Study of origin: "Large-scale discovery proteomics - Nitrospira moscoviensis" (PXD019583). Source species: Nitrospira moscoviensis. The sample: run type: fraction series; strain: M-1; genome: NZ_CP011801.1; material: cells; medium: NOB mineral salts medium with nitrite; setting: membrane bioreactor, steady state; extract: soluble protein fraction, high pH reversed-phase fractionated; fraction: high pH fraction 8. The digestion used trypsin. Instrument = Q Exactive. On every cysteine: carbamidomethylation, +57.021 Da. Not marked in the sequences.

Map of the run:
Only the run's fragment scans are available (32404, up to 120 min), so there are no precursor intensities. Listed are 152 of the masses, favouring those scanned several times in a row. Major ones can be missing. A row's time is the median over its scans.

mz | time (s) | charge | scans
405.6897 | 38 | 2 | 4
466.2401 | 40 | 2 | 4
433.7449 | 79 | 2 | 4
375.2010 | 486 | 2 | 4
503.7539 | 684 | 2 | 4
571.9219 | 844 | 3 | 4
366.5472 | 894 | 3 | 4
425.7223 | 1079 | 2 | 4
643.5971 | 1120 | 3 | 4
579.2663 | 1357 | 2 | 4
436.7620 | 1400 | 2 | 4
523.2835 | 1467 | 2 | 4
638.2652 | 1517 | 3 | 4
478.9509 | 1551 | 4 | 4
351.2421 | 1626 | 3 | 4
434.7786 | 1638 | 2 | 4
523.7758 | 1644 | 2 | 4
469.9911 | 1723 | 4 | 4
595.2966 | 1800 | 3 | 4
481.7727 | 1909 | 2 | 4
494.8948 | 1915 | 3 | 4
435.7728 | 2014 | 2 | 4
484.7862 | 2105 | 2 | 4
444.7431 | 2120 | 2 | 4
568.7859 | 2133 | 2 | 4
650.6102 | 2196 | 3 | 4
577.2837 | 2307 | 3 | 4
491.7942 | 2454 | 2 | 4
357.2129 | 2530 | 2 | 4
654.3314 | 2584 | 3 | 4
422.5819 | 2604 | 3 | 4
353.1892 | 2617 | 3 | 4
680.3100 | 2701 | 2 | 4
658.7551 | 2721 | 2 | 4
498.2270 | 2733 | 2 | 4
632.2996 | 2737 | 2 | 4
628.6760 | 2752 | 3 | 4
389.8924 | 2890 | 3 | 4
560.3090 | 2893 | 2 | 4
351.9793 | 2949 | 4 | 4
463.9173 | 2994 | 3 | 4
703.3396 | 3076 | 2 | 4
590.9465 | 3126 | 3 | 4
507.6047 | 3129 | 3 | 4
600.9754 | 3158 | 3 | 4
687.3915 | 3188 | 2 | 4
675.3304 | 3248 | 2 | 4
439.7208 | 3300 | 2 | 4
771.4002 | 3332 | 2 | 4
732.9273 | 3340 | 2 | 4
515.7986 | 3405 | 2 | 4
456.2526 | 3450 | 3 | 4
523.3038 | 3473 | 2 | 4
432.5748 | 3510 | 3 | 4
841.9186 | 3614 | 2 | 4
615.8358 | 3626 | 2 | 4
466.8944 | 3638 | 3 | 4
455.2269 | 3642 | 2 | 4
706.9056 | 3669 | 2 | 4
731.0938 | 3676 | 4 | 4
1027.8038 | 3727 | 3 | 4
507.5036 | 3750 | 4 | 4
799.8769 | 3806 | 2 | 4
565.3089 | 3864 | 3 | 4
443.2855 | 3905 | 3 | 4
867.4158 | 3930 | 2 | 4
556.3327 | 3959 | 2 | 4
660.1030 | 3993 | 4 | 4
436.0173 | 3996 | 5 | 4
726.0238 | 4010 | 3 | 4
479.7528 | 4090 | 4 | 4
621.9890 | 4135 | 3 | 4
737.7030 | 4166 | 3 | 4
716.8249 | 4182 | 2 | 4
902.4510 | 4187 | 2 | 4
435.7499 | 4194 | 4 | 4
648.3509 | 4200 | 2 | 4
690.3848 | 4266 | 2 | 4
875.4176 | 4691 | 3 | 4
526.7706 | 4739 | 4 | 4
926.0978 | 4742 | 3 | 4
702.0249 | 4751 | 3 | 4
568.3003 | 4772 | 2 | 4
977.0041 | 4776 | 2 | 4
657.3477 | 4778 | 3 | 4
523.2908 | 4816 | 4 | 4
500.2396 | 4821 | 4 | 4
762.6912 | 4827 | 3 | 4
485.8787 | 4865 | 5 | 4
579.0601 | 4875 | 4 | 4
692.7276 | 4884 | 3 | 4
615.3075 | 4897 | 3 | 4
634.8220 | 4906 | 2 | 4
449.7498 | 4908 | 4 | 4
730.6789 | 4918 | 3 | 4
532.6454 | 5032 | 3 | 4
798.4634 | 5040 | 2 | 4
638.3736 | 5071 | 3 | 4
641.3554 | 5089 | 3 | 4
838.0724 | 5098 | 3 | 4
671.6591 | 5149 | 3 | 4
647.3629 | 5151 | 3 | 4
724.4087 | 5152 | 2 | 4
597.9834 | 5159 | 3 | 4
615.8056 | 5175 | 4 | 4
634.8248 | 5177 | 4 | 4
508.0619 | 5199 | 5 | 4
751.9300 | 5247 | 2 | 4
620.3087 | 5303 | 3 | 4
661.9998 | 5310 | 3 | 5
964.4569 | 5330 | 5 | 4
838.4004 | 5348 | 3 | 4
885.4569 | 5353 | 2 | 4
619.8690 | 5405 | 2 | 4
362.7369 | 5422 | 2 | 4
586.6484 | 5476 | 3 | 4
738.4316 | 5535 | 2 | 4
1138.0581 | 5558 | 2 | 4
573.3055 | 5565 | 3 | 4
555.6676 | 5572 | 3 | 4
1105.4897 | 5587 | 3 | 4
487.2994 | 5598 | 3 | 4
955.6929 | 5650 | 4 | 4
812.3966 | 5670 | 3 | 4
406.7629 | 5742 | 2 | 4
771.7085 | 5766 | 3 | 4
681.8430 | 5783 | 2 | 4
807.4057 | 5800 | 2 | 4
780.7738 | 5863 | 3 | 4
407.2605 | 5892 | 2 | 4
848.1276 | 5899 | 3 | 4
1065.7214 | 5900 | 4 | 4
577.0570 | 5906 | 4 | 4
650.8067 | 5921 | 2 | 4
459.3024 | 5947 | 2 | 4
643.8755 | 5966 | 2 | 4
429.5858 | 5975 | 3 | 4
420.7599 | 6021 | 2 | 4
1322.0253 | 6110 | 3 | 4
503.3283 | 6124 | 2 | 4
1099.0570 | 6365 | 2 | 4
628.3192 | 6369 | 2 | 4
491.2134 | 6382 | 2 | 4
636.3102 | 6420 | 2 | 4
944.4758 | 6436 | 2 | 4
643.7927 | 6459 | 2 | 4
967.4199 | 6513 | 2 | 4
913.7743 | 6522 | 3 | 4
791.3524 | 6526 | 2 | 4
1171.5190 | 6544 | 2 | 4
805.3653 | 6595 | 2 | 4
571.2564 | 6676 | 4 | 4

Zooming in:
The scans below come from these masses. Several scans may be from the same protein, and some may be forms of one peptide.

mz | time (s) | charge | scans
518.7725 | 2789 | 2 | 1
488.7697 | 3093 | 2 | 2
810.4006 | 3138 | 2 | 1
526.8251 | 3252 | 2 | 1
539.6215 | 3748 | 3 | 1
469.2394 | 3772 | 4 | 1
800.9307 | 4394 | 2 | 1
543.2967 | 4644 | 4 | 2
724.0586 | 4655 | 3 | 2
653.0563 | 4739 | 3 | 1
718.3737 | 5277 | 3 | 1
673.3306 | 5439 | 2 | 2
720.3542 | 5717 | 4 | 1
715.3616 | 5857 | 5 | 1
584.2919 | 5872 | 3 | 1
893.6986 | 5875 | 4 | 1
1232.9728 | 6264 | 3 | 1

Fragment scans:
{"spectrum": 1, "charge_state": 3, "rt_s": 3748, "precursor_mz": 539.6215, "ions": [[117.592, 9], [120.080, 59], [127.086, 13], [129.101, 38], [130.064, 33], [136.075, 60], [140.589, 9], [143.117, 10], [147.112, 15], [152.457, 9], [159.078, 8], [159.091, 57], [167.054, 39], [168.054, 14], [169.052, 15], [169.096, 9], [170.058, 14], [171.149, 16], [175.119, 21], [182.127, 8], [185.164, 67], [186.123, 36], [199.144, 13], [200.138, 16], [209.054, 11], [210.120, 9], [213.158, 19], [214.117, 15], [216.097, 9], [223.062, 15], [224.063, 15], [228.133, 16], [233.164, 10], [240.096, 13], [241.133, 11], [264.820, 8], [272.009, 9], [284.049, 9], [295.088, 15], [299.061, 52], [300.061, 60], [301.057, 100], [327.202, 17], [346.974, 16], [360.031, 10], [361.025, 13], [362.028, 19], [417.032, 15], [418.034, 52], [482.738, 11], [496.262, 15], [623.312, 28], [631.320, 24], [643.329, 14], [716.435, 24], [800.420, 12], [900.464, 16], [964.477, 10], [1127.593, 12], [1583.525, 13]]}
Peak annotations: 175.119 (y1), 964.477 (y8), 482.738 (y8++), 213.158 (b2), 327.202 (b3), 496.262 (y4-CH4SO), 643.329 (y5-CH4SO), 900.464 (y8-CH4SO), 1127.593 (y10-CH4SO), 185.164 (a2), 120.080 (F immonium)
Plausible peptides:
- VLNVNLTGVFHM(+15.99)TR, probability 0.90

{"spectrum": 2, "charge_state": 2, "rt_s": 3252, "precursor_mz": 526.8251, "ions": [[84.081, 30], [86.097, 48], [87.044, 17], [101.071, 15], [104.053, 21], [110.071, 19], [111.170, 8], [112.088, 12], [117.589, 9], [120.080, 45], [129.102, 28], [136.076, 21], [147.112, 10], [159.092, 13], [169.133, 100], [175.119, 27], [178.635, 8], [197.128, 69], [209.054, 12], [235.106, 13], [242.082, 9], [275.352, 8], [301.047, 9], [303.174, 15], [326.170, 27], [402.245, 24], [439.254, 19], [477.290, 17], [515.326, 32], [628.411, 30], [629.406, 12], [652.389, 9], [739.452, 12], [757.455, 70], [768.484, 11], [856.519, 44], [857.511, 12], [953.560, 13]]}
Peak annotations: 175.119 (y1), 303.174 (y3), 402.245 (y4), 515.326 (y5), 628.411 (y6), 757.455 (y7), 856.519 (y8), 953.560 (y9), 477.290 (y9++), 197.128 (b2), 739.452 (y7-H2O), 169.133 (a2), 326.170 (int. PVE), 439.254 (int. PVEL), 86.097 (L/I immonium), 112.088 (R-NH3 immonium)
Plausible peptides:
- VPVELLVGAR, probability 0.99

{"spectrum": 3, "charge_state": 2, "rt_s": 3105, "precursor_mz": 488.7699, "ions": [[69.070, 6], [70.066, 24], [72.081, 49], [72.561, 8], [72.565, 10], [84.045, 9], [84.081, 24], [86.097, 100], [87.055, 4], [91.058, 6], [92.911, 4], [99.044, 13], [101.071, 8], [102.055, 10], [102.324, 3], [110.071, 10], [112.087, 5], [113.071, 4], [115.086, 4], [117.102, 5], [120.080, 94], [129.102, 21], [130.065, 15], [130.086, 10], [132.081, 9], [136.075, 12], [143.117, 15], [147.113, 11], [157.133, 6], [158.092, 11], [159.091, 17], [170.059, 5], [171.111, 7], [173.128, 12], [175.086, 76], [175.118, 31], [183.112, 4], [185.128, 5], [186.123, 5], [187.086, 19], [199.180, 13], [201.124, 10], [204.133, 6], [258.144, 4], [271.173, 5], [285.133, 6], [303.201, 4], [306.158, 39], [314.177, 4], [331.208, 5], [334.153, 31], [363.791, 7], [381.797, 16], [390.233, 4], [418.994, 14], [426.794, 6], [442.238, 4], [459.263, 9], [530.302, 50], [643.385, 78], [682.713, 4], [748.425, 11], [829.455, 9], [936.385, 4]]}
Peak annotations: 175.118 (y1), 331.208 (y3), 459.263 (y4), 530.302 (y5), 643.385 (y6), 829.455 (y7), 334.153 (b2), 158.092 (y1-NH3), 314.177 (y3-NH3), 442.238 (y4-NH3), 306.158 (a2), 157.133 (int. IA-CO), 185.128 (int. IA), 72.081 (V immonium), 84.045 (Q-NH3 immonium), 86.097 (L/I immonium), 101.071 (Q immonium), 112.087 (R-NH3 immonium), 120.080 (F immonium), 159.091 (W immonium)
Plausible peptides:
- FWIAQGVR, probability 0.99

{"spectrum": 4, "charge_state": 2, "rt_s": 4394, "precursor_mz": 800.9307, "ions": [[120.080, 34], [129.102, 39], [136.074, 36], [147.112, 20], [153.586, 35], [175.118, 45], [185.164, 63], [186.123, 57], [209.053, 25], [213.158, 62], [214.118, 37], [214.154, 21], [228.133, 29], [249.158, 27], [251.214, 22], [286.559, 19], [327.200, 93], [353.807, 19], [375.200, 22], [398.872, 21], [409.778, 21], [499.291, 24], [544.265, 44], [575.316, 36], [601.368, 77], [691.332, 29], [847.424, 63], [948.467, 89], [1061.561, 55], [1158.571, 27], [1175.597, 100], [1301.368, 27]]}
Compared with scan 1, this peptide measures about 16.00 Da lighter. Shared peaks include scan 1's b2, b3 and y1. Shifted by that mass: scan 1's y8 to 948.467.
Peak annotations: 175.118 (y1), 544.265 (y4), 691.332 (y5), 847.424 (y7), 948.467 (y8), 1061.561 (y9), 1175.597 (y10), 213.158 (b2), 327.200 (b3), 1158.571 (y10-NH3), 185.164 (a2), 186.123 (int. NV-CO), 214.118 (int. NV), 228.133 (int. LN), 120.080 (F immonium)
Plausible peptides:
- VLNVNLTGVFHMTR, probability 0.99

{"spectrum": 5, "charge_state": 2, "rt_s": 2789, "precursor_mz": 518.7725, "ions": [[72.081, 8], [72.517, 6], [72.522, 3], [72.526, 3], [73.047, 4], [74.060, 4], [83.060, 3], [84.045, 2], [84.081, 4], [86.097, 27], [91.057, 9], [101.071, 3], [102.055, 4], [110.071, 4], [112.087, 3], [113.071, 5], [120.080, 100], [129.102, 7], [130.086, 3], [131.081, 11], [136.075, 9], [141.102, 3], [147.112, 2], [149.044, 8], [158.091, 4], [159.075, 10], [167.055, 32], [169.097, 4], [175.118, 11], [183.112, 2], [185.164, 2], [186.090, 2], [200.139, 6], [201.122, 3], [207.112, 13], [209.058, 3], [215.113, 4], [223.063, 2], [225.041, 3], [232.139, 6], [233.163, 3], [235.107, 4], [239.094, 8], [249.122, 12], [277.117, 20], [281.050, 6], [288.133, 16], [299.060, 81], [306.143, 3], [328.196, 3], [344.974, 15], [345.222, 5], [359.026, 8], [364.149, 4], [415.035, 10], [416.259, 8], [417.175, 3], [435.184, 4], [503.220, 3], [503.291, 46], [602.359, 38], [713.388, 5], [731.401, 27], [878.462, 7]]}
Peak annotations: 175.118 (y1), 232.139 (y2), 345.222 (y3), 416.259 (y4), 503.291 (y5), 602.359 (y6), 731.401 (y7), 878.462 (y8), 159.075 (b2), 306.143 (b3), 435.184 (b4), 158.091 (y1-NH3), 215.113 (y2-NH3), 328.196 (y3-NH3), 713.388 (y7-H2O), 288.133 (b3-H2O), 417.175 (b4-H2O), 131.081 (a2), 207.112 (int. SF-CO), 235.107 (int. SF), 249.122 (int. FE-CO), 277.117 (int. FE), 364.149 (int. SFE), 72.081 (V immonium), 84.045 (E-H2O immonium), 86.097 (L/I immonium), 102.055 (E immonium), 112.087 (R-NH3 immonium), 120.080 (F immonium)
Plausible peptides:
- ASFEVSALGR, probability 0.99

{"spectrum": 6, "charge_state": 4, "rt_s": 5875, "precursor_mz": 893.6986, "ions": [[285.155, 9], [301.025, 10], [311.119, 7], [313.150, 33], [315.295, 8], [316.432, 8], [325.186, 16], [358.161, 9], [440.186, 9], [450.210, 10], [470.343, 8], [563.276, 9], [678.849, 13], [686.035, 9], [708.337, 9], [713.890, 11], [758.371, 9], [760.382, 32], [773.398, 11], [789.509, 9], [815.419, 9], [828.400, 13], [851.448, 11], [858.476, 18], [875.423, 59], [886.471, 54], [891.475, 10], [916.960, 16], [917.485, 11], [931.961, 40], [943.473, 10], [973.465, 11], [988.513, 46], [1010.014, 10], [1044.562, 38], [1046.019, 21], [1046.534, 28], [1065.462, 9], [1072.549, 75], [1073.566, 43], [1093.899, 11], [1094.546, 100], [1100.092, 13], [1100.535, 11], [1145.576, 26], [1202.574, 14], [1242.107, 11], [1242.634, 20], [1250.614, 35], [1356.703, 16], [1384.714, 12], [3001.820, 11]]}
Peak annotations: 708.337 (y6), 1356.703 (y12), 678.849 (y12++), 760.382 (y13++), 875.423 (y15++), 931.961 (y16++), 988.513 (y17++), 1046.019 (y18++), 1094.546 (y19++), 1250.614 (y22++), 1093.899 (y28+++), 773.398 (b6), 886.471 (b7), 1072.549 (b8), 1384.714 (b11), 1242.107 (y22-NH3++), 858.476 (a7), 1044.562 (a8), 313.150 (int. PNT), 325.186 (int. PNL)
Plausible peptides:
- EYLRPNLWPNTPDILTEYLQHGGRPAFMSR, probability 0.90

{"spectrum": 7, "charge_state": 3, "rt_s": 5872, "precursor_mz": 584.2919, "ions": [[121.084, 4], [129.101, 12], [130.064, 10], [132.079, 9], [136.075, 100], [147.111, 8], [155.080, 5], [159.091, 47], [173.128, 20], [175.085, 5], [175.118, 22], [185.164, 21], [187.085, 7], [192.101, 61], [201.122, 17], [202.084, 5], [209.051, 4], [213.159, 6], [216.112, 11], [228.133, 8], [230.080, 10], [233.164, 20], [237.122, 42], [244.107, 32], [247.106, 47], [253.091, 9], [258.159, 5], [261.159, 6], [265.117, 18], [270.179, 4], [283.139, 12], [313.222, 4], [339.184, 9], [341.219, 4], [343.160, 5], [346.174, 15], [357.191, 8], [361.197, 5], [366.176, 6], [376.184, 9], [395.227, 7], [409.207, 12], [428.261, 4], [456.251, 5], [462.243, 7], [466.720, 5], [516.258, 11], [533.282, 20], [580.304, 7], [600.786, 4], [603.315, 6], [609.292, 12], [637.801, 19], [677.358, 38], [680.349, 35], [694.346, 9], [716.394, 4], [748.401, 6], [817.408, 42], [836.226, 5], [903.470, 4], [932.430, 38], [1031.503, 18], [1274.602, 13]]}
Peak annotations: 175.118 (y1), 361.197 (y2), 462.243 (y3), 533.282 (y4), 680.349 (y5), 817.408 (y6), 409.207 (y6++), 932.430 (y7), 466.720 (y7++), 1031.503 (y8), 516.258 (y8++), 609.292 (y9++), 1274.602 (y10), 637.801 (y10++), 694.346 (y11++), 265.117 (b2), 247.106 (b2-H2O), 346.174 (b3-H2O), 237.122 (a2), 173.128 (int. TV-CO), 185.164 (int. VL-CO), 201.122 (int. TV), 213.159 (int. VL), 216.112 (int. GW-CO), 244.107 (int. GW), 253.091 (int. DH), 270.179 (int. VLG), 357.191 (int. LGW), 136.075 (Y immonium), 159.091 (W immonium)
Plausible peptides:
- YTVLGWVDHFATWR, probability 0.99
Probably co-isolated: LFDIGGILATAPGQTFK, charge 3, m/z 583.65; its peaks: 147.111 (y1), 261.159 (b2), 376.184 (b3), 395.227 (y3), 580.304 (y5), 603.315 (b6), 677.358 (y6), 716.394 (b7), 748.401 (y7)

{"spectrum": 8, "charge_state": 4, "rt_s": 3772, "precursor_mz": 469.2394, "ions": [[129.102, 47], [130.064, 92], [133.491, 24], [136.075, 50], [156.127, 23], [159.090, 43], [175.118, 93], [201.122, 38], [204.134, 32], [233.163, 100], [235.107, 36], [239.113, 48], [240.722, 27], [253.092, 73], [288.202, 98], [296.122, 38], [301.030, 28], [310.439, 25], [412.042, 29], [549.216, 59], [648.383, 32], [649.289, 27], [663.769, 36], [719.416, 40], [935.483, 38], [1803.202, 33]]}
Peak annotations: 648.383 (y5), 719.416 (y6), 935.483 (y8), 253.092 (b2), 129.102 (y1-H2O)
Plausible peptides:
- DHPDTIFLSEAFTRPK, probability 0.90

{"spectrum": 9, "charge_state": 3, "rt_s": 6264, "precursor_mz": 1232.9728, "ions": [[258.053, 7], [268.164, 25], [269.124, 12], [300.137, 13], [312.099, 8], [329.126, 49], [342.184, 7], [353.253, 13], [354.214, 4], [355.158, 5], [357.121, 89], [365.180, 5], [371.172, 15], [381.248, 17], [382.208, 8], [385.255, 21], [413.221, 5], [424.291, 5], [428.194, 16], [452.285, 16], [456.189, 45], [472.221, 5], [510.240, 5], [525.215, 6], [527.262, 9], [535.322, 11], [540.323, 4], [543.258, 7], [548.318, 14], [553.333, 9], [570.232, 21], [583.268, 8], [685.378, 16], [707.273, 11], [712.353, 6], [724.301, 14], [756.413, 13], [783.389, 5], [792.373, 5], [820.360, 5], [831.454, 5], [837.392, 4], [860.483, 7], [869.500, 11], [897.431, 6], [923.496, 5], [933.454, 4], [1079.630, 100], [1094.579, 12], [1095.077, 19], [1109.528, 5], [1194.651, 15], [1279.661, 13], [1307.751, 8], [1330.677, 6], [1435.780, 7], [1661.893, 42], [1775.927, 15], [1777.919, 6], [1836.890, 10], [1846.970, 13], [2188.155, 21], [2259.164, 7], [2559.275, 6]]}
Peak annotations: 385.255 (y3), 548.318 (y4), 685.378 (y5), 756.413 (y6), 869.500 (y7), 1079.630 (y9), 540.323 (y9++), 1194.651 (y10), 1307.751 (y11), 1435.780 (y12), 1661.893 (y14), 831.454 (y14++), 1775.927 (y15), 1846.970 (y16), 2188.155 (y19), 1094.579 (y19++), 2259.164 (y20), 1279.661 (y23++), 258.053 (b2-NH3), 357.121 (b3-NH3), 456.189 (b4-NH3), 570.232 (b5-NH3), 724.301 (b7-NH3), 837.392 (b8-NH3), 268.164 (int. PGL), 269.124 (int. NPG), 300.137 (int. PMA), 342.184 (int. PLM), 355.158 (int. PEQ), 371.172 (int. PMAA), 381.248 (int. PGLI), 382.208 (int. NPGL), 413.221 (int. APLM), 452.285 (int. PGLIA), 527.262 (int. PLMAN), 553.333 (int. PGLIAT), 583.268 (int. PEQLD), 1095.077 (y19++ isotope)
Plausible peptides:
- CNVVNPGLIATPMAAPLMANPEQLDPILAHYPIR, probability 0.90

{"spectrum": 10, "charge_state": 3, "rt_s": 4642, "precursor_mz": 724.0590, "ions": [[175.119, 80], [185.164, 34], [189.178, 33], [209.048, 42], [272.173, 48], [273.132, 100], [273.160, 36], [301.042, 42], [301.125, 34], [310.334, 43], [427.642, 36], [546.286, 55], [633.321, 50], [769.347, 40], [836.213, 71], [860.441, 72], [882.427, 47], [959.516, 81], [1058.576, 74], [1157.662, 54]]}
Peak annotations: 175.119 (y1), 546.286 (y4), 633.321 (y5), 860.441 (y7), 959.516 (y8), 1058.576 (y9), 1157.662 (y10), 769.347 (b8-H2O), 882.427 (b9-H2O), 273.160 (a3)
Plausible peptides:
- QTADGSNLILVVVNLSPHHR, probability 0.90

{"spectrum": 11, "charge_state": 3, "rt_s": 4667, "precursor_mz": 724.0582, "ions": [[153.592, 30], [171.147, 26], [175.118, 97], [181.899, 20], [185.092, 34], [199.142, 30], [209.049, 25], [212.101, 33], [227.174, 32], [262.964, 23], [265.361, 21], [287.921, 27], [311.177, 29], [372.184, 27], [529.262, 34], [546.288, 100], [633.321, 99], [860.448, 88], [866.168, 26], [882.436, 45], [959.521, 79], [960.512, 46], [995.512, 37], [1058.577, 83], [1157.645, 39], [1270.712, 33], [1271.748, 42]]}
The same precursor as scan 10 and at about the same time. Recurring here: that scan's y1, y4, y5, y7, y8, y9 and y10.
Peak annotations: 175.118 (y1), 546.288 (y4), 633.321 (y5), 860.448 (y7), 959.521 (y8), 1058.577 (y9), 1157.645 (y10), 529.262 (y4-NH3), 212.101 (b2-H2O), 882.436 (b9-H2O), 995.512 (b10-H2O), 171.147 (int. VV-CO), 185.092 (int. SP), 199.142 (int. VV), 227.174 (int. LI), 372.184 (int. GSNL)
Plausible peptides:
- QTADGSNLILVVVNLSPHHR, probability 0.90

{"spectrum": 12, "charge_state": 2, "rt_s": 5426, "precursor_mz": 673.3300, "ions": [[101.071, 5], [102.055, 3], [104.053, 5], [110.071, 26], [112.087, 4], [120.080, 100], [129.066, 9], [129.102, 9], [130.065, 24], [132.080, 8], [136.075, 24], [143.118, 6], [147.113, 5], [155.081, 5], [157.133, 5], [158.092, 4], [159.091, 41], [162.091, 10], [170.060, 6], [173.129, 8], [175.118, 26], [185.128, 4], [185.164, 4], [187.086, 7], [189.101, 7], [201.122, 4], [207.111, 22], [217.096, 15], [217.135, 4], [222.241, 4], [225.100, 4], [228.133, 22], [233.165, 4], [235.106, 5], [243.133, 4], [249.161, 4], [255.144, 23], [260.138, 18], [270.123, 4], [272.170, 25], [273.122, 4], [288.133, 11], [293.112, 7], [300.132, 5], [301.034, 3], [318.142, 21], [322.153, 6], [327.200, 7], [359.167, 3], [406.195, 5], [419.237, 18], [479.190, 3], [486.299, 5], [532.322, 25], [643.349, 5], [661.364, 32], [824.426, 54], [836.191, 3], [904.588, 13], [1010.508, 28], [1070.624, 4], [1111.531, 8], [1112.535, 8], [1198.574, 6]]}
Peak annotations: 175.118 (y1), 272.170 (y2), 419.237 (y3), 532.322 (y4), 661.364 (y5), 824.426 (y6), 1010.508 (y7), 1198.574 (y9), 235.106 (b2), 158.092 (y1-NH3), 255.144 (y2-NH3), 643.349 (y5-H2O), 217.096 (b2-H2O), 318.142 (b3-H2O), 207.111 (a2), 243.133 (int. EL), 260.138 (int. TW-CO), 270.123 (int. TW-H2O), 288.133 (int. TW), 293.112 (int. YE), 406.195 (int. YEL), 479.190 (int. WYE), 102.055 (E immonium), 112.087 (R-NH3 immonium), 120.080 (F immonium), 136.075 (Y immonium), 159.091 (W immonium)
Plausible peptides:
- FSTWYELFPR, probability 0.99

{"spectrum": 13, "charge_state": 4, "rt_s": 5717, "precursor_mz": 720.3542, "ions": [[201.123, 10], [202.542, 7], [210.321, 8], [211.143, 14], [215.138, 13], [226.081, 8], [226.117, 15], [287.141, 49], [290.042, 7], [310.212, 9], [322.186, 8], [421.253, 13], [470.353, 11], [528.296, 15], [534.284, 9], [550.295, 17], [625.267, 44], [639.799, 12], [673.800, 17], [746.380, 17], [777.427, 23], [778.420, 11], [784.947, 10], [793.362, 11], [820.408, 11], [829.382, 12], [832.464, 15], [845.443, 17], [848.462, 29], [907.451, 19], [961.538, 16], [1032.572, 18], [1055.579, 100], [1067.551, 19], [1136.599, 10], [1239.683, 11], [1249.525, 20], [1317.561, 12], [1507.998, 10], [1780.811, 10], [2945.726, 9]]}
Peak annotations: 322.186 (y2), 421.253 (y3), 550.295 (y4), 777.427 (y6), 848.462 (y7), 961.538 (y8), 1032.572 (y9), 1249.525 (b11), 625.267 (b11++), 673.800 (b12++), 1067.551 (y20-H2O++)
Plausible peptides:
- TFFHGHSYTGNPLGCAVALANLEVFR, probability 0.90

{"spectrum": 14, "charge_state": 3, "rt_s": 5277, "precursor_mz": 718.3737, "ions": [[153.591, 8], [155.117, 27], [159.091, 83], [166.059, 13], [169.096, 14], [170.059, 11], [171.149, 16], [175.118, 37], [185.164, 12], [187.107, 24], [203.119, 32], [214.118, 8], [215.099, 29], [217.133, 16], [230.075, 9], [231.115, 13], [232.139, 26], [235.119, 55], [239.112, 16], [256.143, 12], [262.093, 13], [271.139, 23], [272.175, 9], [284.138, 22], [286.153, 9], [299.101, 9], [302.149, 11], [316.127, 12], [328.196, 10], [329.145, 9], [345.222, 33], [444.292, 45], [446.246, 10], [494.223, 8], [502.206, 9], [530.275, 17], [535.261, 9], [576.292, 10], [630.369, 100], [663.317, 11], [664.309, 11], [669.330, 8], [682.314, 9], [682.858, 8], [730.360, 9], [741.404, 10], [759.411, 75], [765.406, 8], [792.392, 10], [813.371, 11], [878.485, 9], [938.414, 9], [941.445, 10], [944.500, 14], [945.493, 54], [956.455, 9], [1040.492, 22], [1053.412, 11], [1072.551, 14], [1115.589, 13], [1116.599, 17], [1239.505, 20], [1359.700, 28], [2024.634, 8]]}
Peak annotations: 175.118 (y1), 232.139 (y2), 345.222 (y3), 444.292 (y4), 630.369 (y5), 759.411 (y6), 945.493 (y7), 1115.589 (y9), 1359.700 (y11), 215.099 (b2), 329.145 (b3), 664.309 (b6), 792.392 (b7), 328.196 (y3-NH3), 741.404 (y6-H2O), 187.107 (a2), 230.075 (int. DN), 235.119 (int. PH), 239.112 (int. HT), 286.153 (int. WV), 302.149 (int. PFG), 316.127 (int. WE), 502.206 (int. WEW), 159.091 (W immonium), 1116.599 (y9 isotope)
Plausible peptides:
- VDNPHTKPFGLWEWVIGR as its M+2 isotope, probability 0.99

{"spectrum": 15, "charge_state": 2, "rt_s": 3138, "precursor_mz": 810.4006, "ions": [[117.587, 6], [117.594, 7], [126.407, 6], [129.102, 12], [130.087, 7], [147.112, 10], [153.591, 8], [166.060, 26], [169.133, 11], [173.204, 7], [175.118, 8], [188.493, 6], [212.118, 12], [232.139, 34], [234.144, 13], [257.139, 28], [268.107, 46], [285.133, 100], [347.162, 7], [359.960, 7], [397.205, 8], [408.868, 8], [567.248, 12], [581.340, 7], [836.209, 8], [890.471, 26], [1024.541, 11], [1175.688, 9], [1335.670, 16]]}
Peak annotations: 147.112 (y1), 234.144 (y2), 397.205 (y3), 1024.541 (y9), 1335.670 (y12), 285.133 (b2), 129.102 (y1-H2O), 130.087 (y1-NH3), 257.139 (a2)
Plausible peptides:
- FHPVDNESLLAYSK, probability 0.90

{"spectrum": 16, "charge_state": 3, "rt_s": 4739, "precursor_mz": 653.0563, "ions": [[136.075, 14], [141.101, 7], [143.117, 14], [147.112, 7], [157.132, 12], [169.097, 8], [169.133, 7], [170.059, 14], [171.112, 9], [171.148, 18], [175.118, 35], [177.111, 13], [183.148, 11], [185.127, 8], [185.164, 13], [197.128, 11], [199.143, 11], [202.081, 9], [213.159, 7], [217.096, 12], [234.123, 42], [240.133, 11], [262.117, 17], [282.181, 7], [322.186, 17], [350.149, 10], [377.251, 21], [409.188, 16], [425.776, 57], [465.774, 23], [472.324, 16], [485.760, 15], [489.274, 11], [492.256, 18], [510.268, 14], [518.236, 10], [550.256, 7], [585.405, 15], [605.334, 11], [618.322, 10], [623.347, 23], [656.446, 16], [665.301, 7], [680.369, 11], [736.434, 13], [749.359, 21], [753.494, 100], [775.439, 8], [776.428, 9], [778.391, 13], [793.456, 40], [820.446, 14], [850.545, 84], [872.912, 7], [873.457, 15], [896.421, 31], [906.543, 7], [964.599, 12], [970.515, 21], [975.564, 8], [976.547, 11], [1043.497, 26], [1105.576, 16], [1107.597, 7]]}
Peak annotations: 175.118 (y1), 472.324 (y4), 585.405 (y5), 656.446 (y6), 753.494 (y7), 377.251 (y7++), 850.545 (y8), 425.776 (y8++), 964.599 (y9), 185.127 (b2), 322.186 (b3), 510.268 (b5), 623.347 (b6), 736.434 (b7), 793.456 (b8), 906.543 (b9), 1107.597 (b11), 492.256 (b5-H2O), 605.334 (b6-H2O), 775.439 (b8-H2O), 975.564 (b10-H2O), 157.132 (a2), 141.101 (int. PA-CO), 143.117 (int. LG-CO), 169.097 (int. PA), 171.112 (int. LG), 202.081 (int. SN), 282.181 (int. PAI)
Plausible peptides:
- IAHSTLLGLSNPPAILLAR, probability 0.99
Probably co-isolated: NFFFMEVNTR, charge 2, m/z 652.81; its peaks: 262.117 (b2), 409.188 (b3), 489.274 (y4), 618.322 (y5), 749.359 (y6), 896.421 (y7), 1043.497 (y8)

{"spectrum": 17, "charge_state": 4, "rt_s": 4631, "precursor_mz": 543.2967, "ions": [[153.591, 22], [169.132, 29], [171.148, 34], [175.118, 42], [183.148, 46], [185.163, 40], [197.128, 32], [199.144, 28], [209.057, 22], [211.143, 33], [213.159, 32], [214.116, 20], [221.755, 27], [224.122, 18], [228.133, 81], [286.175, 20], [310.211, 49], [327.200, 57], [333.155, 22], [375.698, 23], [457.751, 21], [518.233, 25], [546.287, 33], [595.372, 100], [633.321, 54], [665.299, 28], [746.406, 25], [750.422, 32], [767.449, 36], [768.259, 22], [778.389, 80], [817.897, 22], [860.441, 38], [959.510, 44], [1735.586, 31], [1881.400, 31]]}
The same neutral mass as scan 10, in a different charge state and at about the same time. The peaks in common include scan 10's y1, y4, y5, y7 and y8.
Peak annotations: 175.118 (y1), 546.287 (y4), 633.321 (y5), 746.406 (y6), 860.441 (y7), 959.510 (y8)
Plausible peptides:
- QTADGSNLILVVVNLSPHHR, probability 0.90

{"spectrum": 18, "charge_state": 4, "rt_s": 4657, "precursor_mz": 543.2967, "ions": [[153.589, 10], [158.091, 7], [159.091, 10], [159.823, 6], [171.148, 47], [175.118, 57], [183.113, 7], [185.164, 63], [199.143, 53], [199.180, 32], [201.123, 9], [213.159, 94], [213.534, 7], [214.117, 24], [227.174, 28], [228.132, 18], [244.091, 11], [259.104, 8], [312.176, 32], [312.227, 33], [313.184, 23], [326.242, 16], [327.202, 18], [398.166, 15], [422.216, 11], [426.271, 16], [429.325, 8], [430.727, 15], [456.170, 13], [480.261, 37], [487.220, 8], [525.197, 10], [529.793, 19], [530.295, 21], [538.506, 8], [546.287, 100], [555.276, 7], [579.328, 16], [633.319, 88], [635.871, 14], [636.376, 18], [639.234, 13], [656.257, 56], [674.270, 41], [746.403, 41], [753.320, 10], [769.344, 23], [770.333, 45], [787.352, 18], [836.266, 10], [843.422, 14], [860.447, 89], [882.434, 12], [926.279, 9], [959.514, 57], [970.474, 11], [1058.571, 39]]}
Same precursor as scan 17 and at about the same time. Recurring here: scan 17's y1, y4, y5, y6, y7 and y8.
Peak annotations: 175.118 (y1), 312.176 (y2), 546.287 (y4), 633.319 (y5), 746.403 (y6), 860.447 (y7), 430.727 (y7++), 959.514 (y8), 480.261 (y8++), 529.793 (y9++), 579.328 (y10++), 635.871 (y11++), 674.270 (b7), 787.352 (b8), 158.091 (y1-NH3), 843.422 (y7-NH3), 422.216 (y7-NH3++), 398.166 (b4-H2O), 456.170 (b5-NH3), 656.257 (b7-H2O), 769.344 (b8-H2O), 770.333 (b8-NH3), 882.434 (b9-H2O), 171.148 (int. VV-CO), 183.113 (int. LS-H2O), 185.164 (int. LV-CO), 199.143 (int. VV), 199.180 (int. LI-CO), 201.123 (int. LS), 213.159 (int. LV), 214.117 (int. VN), 227.174 (int. LI), 228.132 (int. NL), 244.091 (int. ADG), 259.104 (int. GSN), 312.227 (int. LVV), 313.184 (int. VVN), 326.242 (int. ILV), 327.202 (int. VNL), 426.271 (int. VVNL), 530.295 (y9++ isotope), 636.376 (y11++ isotope)
Plausible peptides:
- QTADGSNLILVVVNLSPHHR, probability 0.99

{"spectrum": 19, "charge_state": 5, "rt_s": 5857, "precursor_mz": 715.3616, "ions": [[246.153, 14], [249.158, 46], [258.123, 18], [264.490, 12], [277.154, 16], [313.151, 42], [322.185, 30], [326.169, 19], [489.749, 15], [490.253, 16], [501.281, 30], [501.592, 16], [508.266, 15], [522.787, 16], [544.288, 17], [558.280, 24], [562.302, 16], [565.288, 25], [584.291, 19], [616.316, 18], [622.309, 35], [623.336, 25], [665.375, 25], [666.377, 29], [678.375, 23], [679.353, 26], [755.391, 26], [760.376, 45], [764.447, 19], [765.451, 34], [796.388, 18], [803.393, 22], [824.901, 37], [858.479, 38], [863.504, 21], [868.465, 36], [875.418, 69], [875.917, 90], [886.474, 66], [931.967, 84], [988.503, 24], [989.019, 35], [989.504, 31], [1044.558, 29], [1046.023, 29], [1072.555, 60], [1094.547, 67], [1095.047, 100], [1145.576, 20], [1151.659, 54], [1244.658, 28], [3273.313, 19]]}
Peak annotations: 489.749 (y9++), 558.280 (y10++), 622.309 (y11++), 760.376 (y13++), 824.901 (y14++), 875.418 (y15++), 931.967 (y16++), 988.503 (y17++), 1046.023 (y18++), 1094.547 (y19++), 562.302 (b4), 886.474 (b7), 1072.555 (b8), 544.288 (b4-H2O), 755.391 (b6-H2O), 868.465 (b7-H2O), 858.479 (a7), 1044.558 (a8), 313.151 (int. PNT), 326.169 (int. PDI), 490.253 (y9++ isotope), 875.917 (y15++ isotope), 1095.047 (y19++ isotope)
Plausible peptides:
- EYLRPNLWPNTPDILTEYLQHGGRPAFMSR as its M+1 isotope, probability 0.90

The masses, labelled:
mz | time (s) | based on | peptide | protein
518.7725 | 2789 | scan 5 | ASFEVSALGR | glgE
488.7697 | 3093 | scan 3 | FWIAQGVR | glgE
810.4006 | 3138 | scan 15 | FHPVDNESLLAYSK | glgE
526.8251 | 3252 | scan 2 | VPVELLVGAR | glgE
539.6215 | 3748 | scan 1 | VLNVNLTGVFHM(+15.99)TR | fabG
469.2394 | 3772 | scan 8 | DHPDTIFLSEAFTRPK | glgE
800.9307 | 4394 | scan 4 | VLNVNLTGVFHMTR | fabG
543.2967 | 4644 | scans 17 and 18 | QTADGSNLILVVVNLSPHHR | glgE
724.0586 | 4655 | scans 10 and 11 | QTADGSNLILVVVNLSPHHR | glgE
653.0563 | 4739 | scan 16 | IAHSTLLGLSNPPAILLAR | bioA
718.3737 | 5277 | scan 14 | VDNPHTKPFGLWEWVIGR as its M+2 isotope | glgE
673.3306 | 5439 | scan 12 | FSTWYELFPR | glgE
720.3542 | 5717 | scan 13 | TFFHGHSYTGNPLGCAVALANLEVFR | bioA
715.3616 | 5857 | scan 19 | EYLRPNLWPNTPDILTEYLQHGGRPAFMSR as its M+1 isotope | glgE
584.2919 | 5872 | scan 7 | YTVLGWVDHFATWR | glgE
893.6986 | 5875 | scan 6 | EYLRPNLWPNTPDILTEYLQHGGRPAFMSR | glgE
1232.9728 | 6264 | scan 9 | CNVVNPGLIATPMAAPLMANPEQLDPILAHYPIR | fabG

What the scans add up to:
- Scans 1, 4 and 9: 2 peptides of 3-oxoacyl-[acyl-carrier-protein] reductase FabG (fabG, A0A0K2G7G5). These scans cover residues 111-124 and 181-214 of its 251 residues.
- Scans 2, 3, 5, 6, 7, 8, 10, 11, 12, 14, 15, 17, 18 and 19: 10 peptides of Alpha-1,4-glucan:maltose-1-phosphate maltosyltransferase (glgE, A0A0K2GI06). These scans cover residues 77-86, 89-102, 115-124, 198-207, 370-377, 381-398, 402-417, 457-486 and 563-596 of its 664 residues.
- Scans 13 and 16: 2 peptides of Adenosylmethionine-8-amino-7-oxononanoate aminotransferase (bioA, A0A0K2GFS8). These scans cover residues 82-100 and 320-345 of its 455 residues.